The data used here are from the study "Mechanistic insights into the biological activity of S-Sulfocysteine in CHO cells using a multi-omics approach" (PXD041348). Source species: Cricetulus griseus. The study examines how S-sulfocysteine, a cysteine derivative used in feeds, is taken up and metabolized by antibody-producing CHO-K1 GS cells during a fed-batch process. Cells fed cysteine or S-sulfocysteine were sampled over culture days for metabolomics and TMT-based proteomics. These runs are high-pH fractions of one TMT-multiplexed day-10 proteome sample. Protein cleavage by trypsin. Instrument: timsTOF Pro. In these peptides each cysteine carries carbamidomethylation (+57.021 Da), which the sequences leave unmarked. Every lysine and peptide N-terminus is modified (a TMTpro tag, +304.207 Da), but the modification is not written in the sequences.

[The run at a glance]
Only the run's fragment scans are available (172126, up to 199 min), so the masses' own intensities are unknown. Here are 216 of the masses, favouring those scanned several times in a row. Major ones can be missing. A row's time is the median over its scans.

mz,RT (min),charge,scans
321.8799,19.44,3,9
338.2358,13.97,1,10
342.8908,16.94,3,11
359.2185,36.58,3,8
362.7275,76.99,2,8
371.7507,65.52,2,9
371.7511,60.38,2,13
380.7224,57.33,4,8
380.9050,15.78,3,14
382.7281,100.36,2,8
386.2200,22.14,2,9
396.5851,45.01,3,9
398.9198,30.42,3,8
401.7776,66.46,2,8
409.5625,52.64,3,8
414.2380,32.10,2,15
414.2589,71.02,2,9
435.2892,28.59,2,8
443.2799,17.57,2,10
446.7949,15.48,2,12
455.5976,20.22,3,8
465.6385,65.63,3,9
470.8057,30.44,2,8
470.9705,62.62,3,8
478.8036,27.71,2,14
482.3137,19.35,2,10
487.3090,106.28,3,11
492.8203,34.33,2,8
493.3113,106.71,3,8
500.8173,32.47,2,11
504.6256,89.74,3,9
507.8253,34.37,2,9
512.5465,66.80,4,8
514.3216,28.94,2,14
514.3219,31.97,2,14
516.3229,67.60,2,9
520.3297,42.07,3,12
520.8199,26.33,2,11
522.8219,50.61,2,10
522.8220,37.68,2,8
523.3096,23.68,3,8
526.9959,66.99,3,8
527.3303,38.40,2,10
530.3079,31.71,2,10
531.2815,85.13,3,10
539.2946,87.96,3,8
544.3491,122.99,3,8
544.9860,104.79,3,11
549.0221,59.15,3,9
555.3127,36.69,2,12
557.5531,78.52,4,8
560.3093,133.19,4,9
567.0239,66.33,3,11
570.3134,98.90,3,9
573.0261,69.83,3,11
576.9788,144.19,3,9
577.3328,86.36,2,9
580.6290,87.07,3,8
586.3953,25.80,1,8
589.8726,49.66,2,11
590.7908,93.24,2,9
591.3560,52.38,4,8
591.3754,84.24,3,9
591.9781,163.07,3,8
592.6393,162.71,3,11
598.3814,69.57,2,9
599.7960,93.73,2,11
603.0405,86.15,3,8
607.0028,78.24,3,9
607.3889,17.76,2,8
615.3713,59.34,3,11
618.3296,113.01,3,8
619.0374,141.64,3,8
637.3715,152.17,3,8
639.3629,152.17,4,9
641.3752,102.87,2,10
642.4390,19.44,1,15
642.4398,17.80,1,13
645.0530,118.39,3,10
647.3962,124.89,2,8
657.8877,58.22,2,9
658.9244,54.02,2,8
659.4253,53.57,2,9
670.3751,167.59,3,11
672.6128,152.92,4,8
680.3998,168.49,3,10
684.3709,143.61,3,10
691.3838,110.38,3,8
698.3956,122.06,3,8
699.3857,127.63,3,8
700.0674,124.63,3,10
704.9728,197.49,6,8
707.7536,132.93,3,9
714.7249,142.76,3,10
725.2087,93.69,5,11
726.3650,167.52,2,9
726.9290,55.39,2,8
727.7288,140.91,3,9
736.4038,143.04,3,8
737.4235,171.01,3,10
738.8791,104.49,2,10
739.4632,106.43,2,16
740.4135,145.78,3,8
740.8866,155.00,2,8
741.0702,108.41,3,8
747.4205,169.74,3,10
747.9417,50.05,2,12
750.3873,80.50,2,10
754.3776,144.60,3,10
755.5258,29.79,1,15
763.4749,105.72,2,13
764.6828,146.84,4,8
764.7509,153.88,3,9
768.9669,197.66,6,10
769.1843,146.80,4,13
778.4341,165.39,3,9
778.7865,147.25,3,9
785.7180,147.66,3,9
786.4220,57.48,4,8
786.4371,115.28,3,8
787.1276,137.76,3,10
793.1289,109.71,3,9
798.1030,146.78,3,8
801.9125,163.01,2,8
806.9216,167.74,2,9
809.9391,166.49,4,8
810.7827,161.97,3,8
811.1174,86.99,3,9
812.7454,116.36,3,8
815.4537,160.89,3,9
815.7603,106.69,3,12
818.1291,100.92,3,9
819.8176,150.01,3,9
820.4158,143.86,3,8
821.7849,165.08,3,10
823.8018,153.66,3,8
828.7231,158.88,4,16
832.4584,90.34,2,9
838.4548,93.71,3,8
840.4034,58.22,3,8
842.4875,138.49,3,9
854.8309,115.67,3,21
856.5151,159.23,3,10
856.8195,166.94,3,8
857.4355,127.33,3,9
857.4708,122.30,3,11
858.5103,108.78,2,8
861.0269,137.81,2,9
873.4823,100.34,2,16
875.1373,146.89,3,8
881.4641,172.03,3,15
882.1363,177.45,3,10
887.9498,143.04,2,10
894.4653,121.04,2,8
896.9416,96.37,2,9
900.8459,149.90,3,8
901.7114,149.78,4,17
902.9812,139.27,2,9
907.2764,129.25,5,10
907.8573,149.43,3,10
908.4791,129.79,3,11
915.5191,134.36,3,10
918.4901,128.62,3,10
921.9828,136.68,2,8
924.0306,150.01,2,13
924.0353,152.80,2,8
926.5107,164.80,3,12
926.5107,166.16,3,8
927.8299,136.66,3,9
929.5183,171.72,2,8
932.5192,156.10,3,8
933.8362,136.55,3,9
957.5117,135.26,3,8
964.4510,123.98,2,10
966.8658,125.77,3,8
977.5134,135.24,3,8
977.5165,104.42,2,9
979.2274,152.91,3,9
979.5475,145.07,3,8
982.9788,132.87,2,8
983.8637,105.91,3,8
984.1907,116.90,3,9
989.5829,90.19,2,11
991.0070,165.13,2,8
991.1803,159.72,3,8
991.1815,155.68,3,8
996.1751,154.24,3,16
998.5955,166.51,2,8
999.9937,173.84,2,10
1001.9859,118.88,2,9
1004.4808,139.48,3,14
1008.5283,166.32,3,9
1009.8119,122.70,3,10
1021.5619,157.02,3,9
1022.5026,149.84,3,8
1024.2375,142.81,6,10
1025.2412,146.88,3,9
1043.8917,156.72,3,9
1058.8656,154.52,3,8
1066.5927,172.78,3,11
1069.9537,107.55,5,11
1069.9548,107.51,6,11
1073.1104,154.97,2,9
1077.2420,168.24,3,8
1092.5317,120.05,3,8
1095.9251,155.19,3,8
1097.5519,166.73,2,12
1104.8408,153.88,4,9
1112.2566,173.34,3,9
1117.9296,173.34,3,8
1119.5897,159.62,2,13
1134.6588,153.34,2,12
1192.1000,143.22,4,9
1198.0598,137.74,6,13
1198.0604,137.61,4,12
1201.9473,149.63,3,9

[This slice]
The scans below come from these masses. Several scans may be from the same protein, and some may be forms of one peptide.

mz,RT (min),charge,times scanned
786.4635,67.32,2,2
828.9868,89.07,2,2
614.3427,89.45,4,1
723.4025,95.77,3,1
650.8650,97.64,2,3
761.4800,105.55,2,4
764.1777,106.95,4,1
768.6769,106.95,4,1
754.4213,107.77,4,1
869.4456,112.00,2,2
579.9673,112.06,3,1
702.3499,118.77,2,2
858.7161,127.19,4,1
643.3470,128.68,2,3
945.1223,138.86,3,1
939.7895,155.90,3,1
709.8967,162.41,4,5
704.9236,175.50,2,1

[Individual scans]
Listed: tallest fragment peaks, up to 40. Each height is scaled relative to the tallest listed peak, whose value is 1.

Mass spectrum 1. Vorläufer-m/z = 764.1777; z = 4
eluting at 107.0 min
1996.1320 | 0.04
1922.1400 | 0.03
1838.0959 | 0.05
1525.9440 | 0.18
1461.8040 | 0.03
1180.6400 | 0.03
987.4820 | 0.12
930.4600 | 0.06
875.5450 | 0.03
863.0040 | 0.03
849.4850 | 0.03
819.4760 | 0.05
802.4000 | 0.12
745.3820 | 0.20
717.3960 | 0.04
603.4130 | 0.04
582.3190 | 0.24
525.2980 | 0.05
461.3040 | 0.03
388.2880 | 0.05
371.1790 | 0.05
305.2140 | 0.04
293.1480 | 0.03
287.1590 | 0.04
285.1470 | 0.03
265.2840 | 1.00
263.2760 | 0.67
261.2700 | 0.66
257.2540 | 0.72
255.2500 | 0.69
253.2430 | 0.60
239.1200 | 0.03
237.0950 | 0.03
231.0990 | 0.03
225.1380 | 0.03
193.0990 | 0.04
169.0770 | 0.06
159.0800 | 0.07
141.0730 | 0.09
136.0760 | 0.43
Best candidate: GYGYGQGAGTLST[Dehydrated]DKGESLGIK, probability 0.10; GYGYGQGAGTLSTDKGES[Dehydrated]LGIK, probability 0.10; GYGYGQGAGTLSTD[Dehydrated]KGESLGIK, probability 0.05
The peaks do not settle the modification site.
Source protein: Cysteine and glycine-rich protein 1 (Csrp1, G3H3I9), if the peptide is right
Fragment ions for the leading candidate: [(136.0760, "Y immonium"), (305.2140, "intact tag"), (525.2980, "b2"), (582.3190, "b3"), (603.4130, "y3-H2O"), (745.3820, "b4"), (802.4000, "b5"), (863.0040, "y11(2+)"), (930.4600, "b6"), (987.4820, "b7"), (1838.0959, "y12")]

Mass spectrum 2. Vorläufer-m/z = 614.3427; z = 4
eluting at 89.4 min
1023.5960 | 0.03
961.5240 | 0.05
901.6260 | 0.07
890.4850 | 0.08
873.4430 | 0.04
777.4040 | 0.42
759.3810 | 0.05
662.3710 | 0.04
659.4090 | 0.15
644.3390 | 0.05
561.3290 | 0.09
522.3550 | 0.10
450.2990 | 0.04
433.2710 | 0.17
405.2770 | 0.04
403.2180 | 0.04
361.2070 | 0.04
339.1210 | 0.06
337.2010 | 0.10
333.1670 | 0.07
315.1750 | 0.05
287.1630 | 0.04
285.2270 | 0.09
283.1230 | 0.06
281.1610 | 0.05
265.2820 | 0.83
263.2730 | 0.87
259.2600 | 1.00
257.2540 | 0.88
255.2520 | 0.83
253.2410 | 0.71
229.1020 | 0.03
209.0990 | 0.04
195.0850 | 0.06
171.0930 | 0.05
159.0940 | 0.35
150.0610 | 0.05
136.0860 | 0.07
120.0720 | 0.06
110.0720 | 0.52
Best candidate: QQTDIAVNWAGGLHHAK, probability 0.99
Source protein: Histone deacetylase 1 (Hdac1, G3H942)
Fragment ions: [(110.0720, "H immonium"), (405.2770, "a1"), (433.2710, "b1"), (522.3550, "y2"), (561.3290, "b2"), (659.4090, "y3"), (662.3710, "b3"), (777.4040, "b4"), (890.4850, "b5"), (961.5240, "b6"), (1023.5960, "y7")]

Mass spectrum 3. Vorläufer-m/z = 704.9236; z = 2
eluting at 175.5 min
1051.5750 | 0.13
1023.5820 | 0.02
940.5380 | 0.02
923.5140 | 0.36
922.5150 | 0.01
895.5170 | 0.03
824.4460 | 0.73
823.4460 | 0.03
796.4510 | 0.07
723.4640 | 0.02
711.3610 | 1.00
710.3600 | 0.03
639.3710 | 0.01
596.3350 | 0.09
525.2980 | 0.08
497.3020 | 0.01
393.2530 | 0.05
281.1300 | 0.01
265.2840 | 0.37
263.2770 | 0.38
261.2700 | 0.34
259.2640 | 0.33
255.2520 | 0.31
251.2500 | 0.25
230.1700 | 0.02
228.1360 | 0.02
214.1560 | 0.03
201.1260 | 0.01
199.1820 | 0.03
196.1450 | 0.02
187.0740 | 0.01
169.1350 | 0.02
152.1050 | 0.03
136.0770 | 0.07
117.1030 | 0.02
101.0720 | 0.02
Best candidate: GYADIVQLLL, probability 0.99
Source protein: Osteoclast-stimulating factor 1 (Ostf1, G3ICW1)
Fragment ions: [(101.0720, "Q immonium"), (136.0770, "Y immonium"), (228.1360, "int VQ"), (497.3020, "a2"), (525.2980, "b2"), (596.3350, "b3"), (711.3610, "b4"), (796.4510, "a5"), (824.4460, "b5"), (895.5170, "a6"), (923.5140, "b6"), (1023.5820, "a7"), (1051.5750, "b7")]

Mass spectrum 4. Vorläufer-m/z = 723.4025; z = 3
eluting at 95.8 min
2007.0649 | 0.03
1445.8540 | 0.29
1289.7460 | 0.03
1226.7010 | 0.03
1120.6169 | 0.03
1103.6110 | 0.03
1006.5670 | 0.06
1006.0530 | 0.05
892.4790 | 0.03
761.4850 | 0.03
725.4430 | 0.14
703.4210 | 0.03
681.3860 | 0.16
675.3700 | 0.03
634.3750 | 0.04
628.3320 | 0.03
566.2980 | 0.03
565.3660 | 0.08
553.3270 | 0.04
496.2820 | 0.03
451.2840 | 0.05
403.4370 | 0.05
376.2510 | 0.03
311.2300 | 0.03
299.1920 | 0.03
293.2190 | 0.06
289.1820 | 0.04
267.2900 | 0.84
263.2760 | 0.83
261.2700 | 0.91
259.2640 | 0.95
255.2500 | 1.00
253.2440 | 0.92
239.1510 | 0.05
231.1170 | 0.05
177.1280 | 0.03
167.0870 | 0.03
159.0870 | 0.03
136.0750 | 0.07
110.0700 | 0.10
Best candidate: FTQPNVELNQQNK, probability 0.65
Source protein: Osteoclast-stimulating factor 1 (Ostf1, G3ICW1), if the peptide is right
Fragment ions: [(553.3270, "b2"), (565.3660, "y2"), (681.3860, "b3"), (892.4790, "b5")]

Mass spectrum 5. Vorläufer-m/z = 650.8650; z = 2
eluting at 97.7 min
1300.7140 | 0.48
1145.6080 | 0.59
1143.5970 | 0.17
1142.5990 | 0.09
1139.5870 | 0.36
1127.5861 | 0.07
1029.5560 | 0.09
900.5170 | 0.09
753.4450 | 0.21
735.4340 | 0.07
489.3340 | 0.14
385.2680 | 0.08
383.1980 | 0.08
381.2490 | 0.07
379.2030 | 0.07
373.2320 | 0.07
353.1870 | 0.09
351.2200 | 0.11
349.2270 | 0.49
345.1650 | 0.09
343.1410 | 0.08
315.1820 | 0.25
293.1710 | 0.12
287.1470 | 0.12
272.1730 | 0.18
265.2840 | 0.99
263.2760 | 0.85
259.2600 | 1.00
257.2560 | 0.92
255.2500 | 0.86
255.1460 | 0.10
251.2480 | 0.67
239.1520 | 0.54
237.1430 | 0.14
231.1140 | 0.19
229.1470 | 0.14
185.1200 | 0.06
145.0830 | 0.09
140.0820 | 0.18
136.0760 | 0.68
Best candidate: ALYTFEPR, probability 0.90
Source protein: Osteoclast-stimulating factor 1 (Ostf1, G3ICW1)
Fragment ions: [(136.0760, "Y immonium"), (255.1460, "y2-NH3"), (272.1730, "y2"), (383.1980, "y3-H2O"), (489.3340, "b2"), (735.4340, "b4-H2O"), (753.4450, "b4"), (900.5170, "b5"), (1029.5560, "b6"), (1300.7140, "p")]

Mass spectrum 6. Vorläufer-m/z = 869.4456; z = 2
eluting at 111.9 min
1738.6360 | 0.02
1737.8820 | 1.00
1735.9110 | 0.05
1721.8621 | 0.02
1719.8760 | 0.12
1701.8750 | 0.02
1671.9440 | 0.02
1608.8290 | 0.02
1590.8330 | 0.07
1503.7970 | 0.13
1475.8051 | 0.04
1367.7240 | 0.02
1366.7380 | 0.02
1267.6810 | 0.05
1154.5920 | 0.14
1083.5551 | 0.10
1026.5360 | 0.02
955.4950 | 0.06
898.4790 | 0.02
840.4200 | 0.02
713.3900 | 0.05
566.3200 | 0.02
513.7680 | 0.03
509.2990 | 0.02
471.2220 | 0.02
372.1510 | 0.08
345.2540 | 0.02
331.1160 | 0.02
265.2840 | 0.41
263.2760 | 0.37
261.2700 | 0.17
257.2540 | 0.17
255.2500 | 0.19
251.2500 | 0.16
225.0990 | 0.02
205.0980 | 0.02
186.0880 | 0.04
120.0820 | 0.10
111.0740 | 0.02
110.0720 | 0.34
Best candidate: GFGFGQGAGALVHSE, probability 0.99
Source protein: Cysteine and glycine-rich protein 1 (Csrp1, G3H3I9)
Fragment ions: [(110.0720, "H immonium"), (111.0740, "H immonium iso1"), (120.0820, "F immonium"), (186.0880, "int GAG"), (372.1510, "y3"), (471.2220, "y4"), (509.2990, "b2"), (566.3200, "b3"), (713.3900, "b4"), (840.4200, "y9"), (898.4790, "b6"), (955.4950, "b7"), (1026.5360, "b8"), (1083.5551, "b9"), (1154.5920, "b10"), (1267.6810, "b11"), (1366.7380, "b12"), (1475.8051, "a13"), (1503.7970, "b13"), (1590.8330, "b14"), (1737.8820, "p")]

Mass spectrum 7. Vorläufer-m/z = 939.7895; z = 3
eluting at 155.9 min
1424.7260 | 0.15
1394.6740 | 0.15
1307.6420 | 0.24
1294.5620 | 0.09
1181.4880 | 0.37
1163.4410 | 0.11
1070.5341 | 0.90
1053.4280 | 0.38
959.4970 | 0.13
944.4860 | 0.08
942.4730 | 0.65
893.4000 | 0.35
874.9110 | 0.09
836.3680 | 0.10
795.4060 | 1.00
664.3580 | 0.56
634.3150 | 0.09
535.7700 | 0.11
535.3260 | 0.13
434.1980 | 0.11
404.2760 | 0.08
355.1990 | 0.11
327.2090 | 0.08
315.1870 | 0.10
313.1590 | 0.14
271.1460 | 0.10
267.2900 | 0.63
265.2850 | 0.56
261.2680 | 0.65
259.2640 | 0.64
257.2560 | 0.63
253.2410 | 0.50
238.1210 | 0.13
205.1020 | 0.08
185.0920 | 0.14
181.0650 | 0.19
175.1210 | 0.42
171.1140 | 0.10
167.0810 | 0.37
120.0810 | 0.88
Best candidate: VMEMFQPSAVVLQCGSDSLSGDR, probability 0.99
Source protein: Histone deacetylase 1 (Hdac1, G3H942)
Fragment ions: [(120.0810, "F immonium"), (167.0810, "int PS-H2O"), (171.1140, "int AV"), (175.1210, "y1"), (185.0920, "int PS"), (355.1990, "int PSAV"), (404.2760, "b1"), (434.1980, "y4"), (535.3260, "b2"), (634.3150, "y6"), (664.3580, "b3"), (795.4060, "b4"), (836.3680, "y8"), (893.4000, "y9"), (942.4730, "b5"), (1053.4280, "y10"), (1070.5341, "b6"), (1181.4880, "y11"), (1294.5620, "y12"), (1307.6420, "b9-H2O"), (1424.7260, "b10")]

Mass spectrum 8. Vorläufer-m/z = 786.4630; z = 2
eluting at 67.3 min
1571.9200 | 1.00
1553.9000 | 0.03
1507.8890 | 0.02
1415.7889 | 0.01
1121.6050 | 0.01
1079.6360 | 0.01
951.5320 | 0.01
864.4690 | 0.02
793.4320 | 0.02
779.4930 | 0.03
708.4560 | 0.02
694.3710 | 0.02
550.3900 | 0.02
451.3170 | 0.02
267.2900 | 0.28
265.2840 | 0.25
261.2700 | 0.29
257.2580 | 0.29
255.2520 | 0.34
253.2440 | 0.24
Best candidate: STGGSVASAVK, probability 0.90
Source protein: Histone deacetylase 1 (Hdac1, G3H942)
Fragment ions: [(451.3170, "y1"), (550.3900, "y2"), (694.3710, "b5"), (708.4560, "y4"), (779.4930, "y5"), (793.4320, "b6"), (864.4690, "b7"), (1079.6360, "y9"), (1121.6050, "b10"), (1571.9200, "p")]

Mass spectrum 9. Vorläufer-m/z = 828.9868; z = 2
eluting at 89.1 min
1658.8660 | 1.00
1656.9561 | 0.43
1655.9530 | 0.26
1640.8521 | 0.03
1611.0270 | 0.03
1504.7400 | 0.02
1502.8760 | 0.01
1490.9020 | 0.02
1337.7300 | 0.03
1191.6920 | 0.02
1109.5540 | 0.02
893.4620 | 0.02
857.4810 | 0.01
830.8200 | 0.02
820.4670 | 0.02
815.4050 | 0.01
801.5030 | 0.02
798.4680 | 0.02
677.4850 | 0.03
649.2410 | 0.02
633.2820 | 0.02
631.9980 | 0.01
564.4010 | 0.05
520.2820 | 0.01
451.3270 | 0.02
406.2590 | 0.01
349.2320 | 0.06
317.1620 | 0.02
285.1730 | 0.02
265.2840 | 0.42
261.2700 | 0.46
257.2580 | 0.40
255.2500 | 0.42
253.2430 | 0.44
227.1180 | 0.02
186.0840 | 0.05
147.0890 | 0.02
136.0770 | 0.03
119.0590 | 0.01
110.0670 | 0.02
Best candidate: TNAACASLLK, probability 0.50
Source protein: Osteoclast-stimulating factor 1 (Ostf1, G3ICW1), if the peptide is right
Fragment ions: [(406.2590, "b1"), (451.3270, "y1"), (564.4010, "y2"), (677.4850, "y3"), (820.4670, "p-NH3(2+)"), (1656.9561, "p")]

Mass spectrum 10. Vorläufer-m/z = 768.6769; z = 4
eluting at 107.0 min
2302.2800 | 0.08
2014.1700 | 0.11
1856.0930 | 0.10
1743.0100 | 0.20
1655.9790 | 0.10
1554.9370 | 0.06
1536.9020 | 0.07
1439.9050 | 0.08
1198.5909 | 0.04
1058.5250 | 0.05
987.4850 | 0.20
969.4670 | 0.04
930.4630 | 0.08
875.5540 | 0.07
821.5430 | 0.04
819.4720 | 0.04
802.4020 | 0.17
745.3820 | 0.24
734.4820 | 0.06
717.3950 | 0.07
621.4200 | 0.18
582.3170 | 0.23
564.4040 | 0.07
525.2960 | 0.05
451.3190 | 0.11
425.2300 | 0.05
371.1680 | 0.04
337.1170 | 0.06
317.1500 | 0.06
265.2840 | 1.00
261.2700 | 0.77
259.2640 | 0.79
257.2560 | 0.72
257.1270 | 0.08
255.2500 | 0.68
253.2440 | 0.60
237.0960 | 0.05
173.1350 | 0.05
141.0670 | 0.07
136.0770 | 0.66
Best candidate: GYGYGQGAGTLSTDKGESLGIK, probability 0.99
Source protein: Cysteine and glycine-rich protein 1 (Csrp1, G3H3I9)
Fragment ions: [(136.0770, "Y immonium"), (451.3190, "y1"), (525.2960, "b2"), (564.4040, "y2"), (582.3170, "b3"), (621.4200, "y3"), (745.3820, "b4"), (802.4020, "b5"), (821.5430, "y5"), (930.4630, "b6"), (969.4670, "b7-H2O"), (987.4850, "b7"), (1058.5250, "b8"), (1198.5909, "b10-H2O"), (1439.9050, "y8"), (1536.9020, "y9-H2O"), (1554.9370, "y9"), (1655.9790, "y10"), (1743.0100, "y11"), (1856.0930, "y12"), (2014.1700, "y14")]

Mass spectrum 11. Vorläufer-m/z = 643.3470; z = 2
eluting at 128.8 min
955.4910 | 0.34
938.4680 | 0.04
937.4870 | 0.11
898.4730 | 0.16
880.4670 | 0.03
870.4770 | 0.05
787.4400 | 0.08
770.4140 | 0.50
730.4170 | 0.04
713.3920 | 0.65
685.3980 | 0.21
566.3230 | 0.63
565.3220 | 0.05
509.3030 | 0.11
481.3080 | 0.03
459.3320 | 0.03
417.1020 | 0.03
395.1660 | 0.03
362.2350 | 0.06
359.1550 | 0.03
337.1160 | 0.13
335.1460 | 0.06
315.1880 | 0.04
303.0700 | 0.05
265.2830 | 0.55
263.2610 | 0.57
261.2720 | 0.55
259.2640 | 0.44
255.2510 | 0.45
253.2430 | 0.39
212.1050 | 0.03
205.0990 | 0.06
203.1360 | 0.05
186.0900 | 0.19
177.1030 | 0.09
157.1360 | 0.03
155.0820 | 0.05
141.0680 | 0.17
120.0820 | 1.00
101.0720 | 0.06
Against scan 6, this peptide measures about 452.20 Da lighter. The peaks in common include scan 6's b2, b3, b4, b6 and b7.
Best candidate: GFGFGQGAGAL, probability 0.99
Source protein: Cysteine and glycine-rich protein 1 (Csrp1, G3H3I9)
Fragment ions: [(101.0720, "Q immonium"), (120.0820, "F immonium"), (203.1360, "y2"), (362.2350, "b1"), (481.3080, "a2"), (509.3030, "b2"), (566.3230, "b3"), (685.3980, "a4"), (713.3920, "b4"), (770.4140, "b5"), (870.4770, "a6"), (880.4670, "b6-H2O"), (898.4730, "b6"), (937.4870, "b7-H2O"), (938.4680, "b7-NH3"), (955.4910, "b7")]

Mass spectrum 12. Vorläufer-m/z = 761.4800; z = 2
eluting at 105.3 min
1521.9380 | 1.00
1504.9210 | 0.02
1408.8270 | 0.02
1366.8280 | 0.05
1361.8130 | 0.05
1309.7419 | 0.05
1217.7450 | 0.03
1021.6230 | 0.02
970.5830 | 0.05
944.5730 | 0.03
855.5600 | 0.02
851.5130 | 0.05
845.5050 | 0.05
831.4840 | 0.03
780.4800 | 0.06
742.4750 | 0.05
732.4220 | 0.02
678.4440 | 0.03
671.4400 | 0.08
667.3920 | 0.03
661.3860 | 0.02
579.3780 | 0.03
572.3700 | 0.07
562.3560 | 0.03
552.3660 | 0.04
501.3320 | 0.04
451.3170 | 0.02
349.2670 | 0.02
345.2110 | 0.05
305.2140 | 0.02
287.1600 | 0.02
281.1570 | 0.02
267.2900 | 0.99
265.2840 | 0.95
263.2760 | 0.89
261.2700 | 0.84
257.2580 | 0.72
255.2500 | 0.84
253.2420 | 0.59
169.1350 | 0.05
Best candidate: PVAVALDTK, probability 0.90
Source protein: Pyruvate kinase (H671_4g13041, A0A098KXC0)
Fragment ions: [(305.2140, "intact tag"), (451.3170, "y1"), (501.3320, "b2"), (552.3660, "y2"), (572.3700, "b3"), (667.3920, "y3"), (671.4400, "b4"), (742.4750, "b5"), (780.4800, "y4"), (851.5130, "y5"), (855.5600, "b6"), (970.5830, "b7"), (1021.6230, "y7"), (1521.9380, "p")]
Further peaks fit a co-eluting peptide: NLEAIVQK/2 at m/z 761.98, with y2 579.3780, b3 661.3860, y3 678.4440, b4 732.4220, b5 845.5050, b6 944.5730

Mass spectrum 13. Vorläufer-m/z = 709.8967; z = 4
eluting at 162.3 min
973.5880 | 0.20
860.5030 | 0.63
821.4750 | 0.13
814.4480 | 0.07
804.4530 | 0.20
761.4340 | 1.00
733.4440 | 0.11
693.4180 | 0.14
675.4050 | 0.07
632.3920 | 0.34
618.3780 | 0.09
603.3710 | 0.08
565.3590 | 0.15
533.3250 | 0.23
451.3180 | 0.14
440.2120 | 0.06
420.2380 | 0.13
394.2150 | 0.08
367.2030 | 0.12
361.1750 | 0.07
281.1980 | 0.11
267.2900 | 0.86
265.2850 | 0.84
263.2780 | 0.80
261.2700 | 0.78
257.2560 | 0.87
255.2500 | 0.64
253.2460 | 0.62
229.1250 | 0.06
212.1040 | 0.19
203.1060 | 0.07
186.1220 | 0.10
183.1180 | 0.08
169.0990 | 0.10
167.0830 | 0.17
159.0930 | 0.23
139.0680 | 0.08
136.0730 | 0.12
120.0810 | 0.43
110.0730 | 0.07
Best candidate: DIVEVLFTQPNVELNQQNK, probability 0.99
Source protein: Osteoclast-stimulating factor 1 (Ostf1, G3ICW1)
Fragment ions: [(120.0810, "F immonium"), (420.2380, "b1"), (440.2120, "int PNVE"), (451.3180, "y1"), (533.3250, "b2"), (565.3590, "y2"), (632.3920, "b3"), (675.4050, "y3-H2O"), (693.4180, "y3"), (733.4440, "a4"), (761.4340, "b4"), (804.4530, "y4-NH3"), (821.4750, "y4"), (860.5030, "b5"), (973.5880, "b6")]

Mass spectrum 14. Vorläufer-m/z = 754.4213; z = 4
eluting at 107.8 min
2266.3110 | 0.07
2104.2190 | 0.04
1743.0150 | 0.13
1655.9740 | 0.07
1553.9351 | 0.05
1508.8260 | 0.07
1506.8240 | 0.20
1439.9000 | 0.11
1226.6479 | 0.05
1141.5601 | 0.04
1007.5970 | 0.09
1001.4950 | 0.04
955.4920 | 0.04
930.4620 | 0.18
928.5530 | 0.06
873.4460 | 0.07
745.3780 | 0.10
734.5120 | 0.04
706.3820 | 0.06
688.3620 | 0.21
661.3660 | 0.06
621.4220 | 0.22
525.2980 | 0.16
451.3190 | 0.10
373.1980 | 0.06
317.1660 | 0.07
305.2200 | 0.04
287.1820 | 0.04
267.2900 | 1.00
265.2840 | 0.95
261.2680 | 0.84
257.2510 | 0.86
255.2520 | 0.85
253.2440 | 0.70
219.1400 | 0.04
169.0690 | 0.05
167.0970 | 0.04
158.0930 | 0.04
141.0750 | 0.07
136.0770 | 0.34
Relative to scan 10, the neutral mass is about 57.02 Da lighter. The peaks in common include that scan's y1, y3, y8, y10 and y11. Moved by the same mass: scan 10's b3 to 525.2980 (b2 here), b4 to 688.3620 (b3 here), b5 to 745.3780 (b4 here), b6 to 873.4460 (b5 here), b7 to 930.4620 (b6 here).
Best candidate: YGYGQGAGTLSTDKGESLGIK, probability 0.99
Source protein: Cysteine and glycine-rich protein 1 (Csrp1, G3H3I9)
Fragment ions: [(136.0770, "Y immonium"), (451.3190, "y1"), (525.2980, "b2"), (621.4220, "y3"), (688.3620, "b3"), (734.5120, "y4"), (745.3780, "b4"), (873.4460, "b5"), (928.5530, "y12(2+)"), (930.4620, "b6"), (1001.4950, "b7"), (1007.5970, "y7"), (1141.5601, "b9-H2O"), (1439.9000, "y8"), (1655.9740, "y10"), (1743.0150, "y11")]

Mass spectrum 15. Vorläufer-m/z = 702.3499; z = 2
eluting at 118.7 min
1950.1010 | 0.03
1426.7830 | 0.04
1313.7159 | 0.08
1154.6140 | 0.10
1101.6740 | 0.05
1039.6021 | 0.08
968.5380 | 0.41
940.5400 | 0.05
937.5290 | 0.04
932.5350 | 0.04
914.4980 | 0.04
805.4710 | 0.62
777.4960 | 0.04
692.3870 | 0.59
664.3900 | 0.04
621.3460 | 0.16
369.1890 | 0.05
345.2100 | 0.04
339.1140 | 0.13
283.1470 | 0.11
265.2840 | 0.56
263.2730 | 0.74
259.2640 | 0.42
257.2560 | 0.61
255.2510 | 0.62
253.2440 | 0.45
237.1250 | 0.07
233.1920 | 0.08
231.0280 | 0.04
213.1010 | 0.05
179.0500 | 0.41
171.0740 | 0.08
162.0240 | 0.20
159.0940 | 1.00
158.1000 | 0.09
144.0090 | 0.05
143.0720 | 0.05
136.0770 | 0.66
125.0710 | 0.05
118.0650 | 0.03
Best candidate: AGSTALYWAC, probability 0.99
Source protein: Osteoclast-stimulating factor 1 (Ostf1, G3ICW1)
Fragment ions: [(136.0770, "Y immonium"), (159.0940, "W immonium"), (179.0500, "y1"), (621.3460, "b4"), (664.3900, "a5"), (692.3870, "b5"), (805.4710, "b6"), (940.5400, "a7"), (968.5380, "b7"), (1154.6140, "b8")]

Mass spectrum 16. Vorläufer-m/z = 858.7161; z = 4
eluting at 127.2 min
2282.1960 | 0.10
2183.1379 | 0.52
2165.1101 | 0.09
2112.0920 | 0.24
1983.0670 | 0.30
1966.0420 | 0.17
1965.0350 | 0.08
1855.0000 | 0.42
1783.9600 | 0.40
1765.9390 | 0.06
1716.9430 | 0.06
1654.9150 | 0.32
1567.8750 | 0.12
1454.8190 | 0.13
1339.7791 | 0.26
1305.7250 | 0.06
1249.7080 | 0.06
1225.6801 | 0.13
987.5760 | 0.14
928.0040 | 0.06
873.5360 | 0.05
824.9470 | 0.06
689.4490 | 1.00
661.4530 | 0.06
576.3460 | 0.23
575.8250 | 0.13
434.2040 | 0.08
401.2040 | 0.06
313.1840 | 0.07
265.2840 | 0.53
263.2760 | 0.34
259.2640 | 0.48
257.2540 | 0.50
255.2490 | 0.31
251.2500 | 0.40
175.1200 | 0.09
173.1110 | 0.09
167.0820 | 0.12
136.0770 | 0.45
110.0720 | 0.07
Best candidate: TGLIPSNYVAEQAESIDNPLHEAAKR, probability 0.99
Source protein: Osteoclast-stimulating factor 1 (Ostf1, G3ICW1)
Fragment ions: [(110.0720, "H immonium"), (136.0770, "Y immonium"), (175.1200, "y1"), (401.2040, "int AESI"), (661.4530, "a4"), (689.4490, "b4"), (873.5360, "b6"), (928.0040, "y14(2+)"), (987.5760, "b7"), (1249.7080, "b9"), (1339.7791, "y9"), (1454.8190, "y10"), (1567.8750, "y11"), (1654.9150, "y12"), (1765.9390, "y13-H2O"), (1783.9600, "y13"), (1855.0000, "y14"), (1965.0350, "y15-H2O"), (1966.0420, "y15-NH3"), (1983.0670, "y15"), (2112.0920, "y16"), (2165.1101, "y17-H2O"), (2183.1379, "y17"), (2282.1960, "y18")]

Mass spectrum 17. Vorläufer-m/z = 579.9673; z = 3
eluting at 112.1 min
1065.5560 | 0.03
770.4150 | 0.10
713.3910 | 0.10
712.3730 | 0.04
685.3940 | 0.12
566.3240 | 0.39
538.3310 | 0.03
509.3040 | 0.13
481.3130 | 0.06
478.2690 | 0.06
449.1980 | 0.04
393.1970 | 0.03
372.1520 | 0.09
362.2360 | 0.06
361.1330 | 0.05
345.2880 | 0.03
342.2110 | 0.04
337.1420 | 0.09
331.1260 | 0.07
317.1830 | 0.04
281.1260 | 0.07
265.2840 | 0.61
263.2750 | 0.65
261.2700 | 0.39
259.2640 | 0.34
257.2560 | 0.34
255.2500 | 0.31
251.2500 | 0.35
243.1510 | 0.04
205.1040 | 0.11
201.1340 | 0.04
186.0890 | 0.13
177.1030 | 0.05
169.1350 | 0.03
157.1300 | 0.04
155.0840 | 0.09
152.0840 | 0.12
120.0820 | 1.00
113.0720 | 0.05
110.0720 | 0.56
The same neutral mass as scan 6, at another charge and at about the same time. Shared peaks include scan 6's b2, b3, b4 and y3.
Best candidate: GFGFGQGAGALVHSE, probability 0.99
Source protein: Cysteine and glycine-rich protein 1 (Csrp1, G3H3I9)
Fragment ions: [(110.0720, "H immonium"), (120.0820, "F immonium"), (186.0890, "int GAG"), (362.2360, "b1"), (372.1520, "y3"), (481.3130, "a2"), (509.3040, "b2"), (538.3310, "a3"), (566.3240, "b3"), (685.3940, "a4"), (712.3730, "y7"), (713.3910, "b4"), (770.4150, "b5"), (1065.5560, "b9-H2O")]

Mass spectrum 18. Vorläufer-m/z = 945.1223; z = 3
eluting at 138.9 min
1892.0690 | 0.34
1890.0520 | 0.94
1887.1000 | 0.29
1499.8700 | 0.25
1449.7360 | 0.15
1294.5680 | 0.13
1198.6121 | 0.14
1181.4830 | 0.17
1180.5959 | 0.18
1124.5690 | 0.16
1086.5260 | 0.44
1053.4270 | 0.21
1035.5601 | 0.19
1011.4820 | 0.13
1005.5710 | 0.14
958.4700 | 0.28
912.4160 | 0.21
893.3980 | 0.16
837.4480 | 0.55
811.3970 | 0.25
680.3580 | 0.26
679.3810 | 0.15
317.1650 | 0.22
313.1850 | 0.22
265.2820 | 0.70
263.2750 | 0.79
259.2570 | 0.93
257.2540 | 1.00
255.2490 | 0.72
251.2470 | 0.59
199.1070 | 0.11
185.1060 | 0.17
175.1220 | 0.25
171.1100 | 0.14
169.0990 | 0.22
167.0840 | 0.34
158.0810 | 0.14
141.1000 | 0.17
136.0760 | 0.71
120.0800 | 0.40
Compared with scan 7, the neutral mass is about 16.00 Da heavier. Recurring here: scan 7's y9, y10, y11 and y12. Shifted by that mass: scan 7's b3 to 680.3580, b4 to 811.3970, b5 to 958.4700, b6 to 1086.5260.
Best candidate: VM[Oxidation]EMFQPSAVVLQCGSDSLSGDR, probability 0.90
Source protein: Histone deacetylase 1 (Hdac1, G3H942)
Fragment ions: [(120.0800, "F immonium"), (680.3580, "b3"), (811.3970, "b4"), (893.3980, "y9"), (958.4700, "b5"), (1053.4270, "y10"), (1086.5260, "b6"), (1181.4830, "y11"), (1294.5680, "y12")]
Further peaks fit a co-eluting peptide: TLCGTPTYLAPEVLVSNGTAGYSR/3 at m/z 944.49, with b3 679.3810, b5 837.4480, y9 912.4160, y10 1011.4820, y11 1124.5690, b8 1198.6121, y14 1449.7360

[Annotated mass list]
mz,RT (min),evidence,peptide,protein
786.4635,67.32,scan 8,STGGSVASAVK,Hdac1
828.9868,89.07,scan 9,TNAACASLLK (only a guess),"Ostf1, if the peptide is right"
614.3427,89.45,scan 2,QQTDIAVNWAGGLHHAK,Hdac1
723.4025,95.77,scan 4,FTQPNVELNQQNK (uncertain),"Ostf1, if the peptide is right"
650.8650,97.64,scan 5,ALYTFEPR,Ostf1
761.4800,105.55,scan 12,PVAVALDTK,Pyruvate kinase (A0A098KXC0)
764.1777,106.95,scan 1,GYGYGQGAGTLST[Dehydrated]DKGESLGIK (only a guess),"Csrp1, if the peptide is right"
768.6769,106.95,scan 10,GYGYGQGAGTLSTDKGESLGIK,Csrp1
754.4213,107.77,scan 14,YGYGQGAGTLSTDKGESLGIK,Csrp1
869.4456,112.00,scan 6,GFGFGQGAGALVHSE,Csrp1
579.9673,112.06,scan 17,GFGFGQGAGALVHSE,Csrp1
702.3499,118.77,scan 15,AGSTALYWAC,Ostf1
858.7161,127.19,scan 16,TGLIPSNYVAEQAESIDNPLHEAAKR,Ostf1
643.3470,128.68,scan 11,GFGFGQGAGAL,Csrp1
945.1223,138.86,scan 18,VM[Oxidation]EMFQPSAVVLQCGSDSLSGDR,Hdac1
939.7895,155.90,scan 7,VMEMFQPSAVVLQCGSDSLSGDR,Hdac1
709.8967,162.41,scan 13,DIVEVLFTQPNVELNQQNK,Ostf1
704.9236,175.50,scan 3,GYADIVQLLL,Ostf1

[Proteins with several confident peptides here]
- Scans 2, 7, 8 and 18: 3 peptides of Histone deacetylase 1 (Hdac1, G3H942). These scans cover residues 113-123, 127-143 and 248-270 of its 482 residues.
- Scans 3, 5, 13, 15 and 16: 5 peptides of Osteoclast-stimulating factor 1 (Ostf1, G3ICW1). These scans cover residues 19-26, 58-83, 105-114, 120-138 and 151-160 of its 214 residues. Scans 4 and 9 may belong here too.
- Scans 6, 10, 11, 14 and 17: 4 peptides of Cysteine and glycine-rich protein 1 (Csrp1, G3H3I9). These scans cover residues 70-91 and 179-193 of its 193 residues. Scan 1 may belong here too.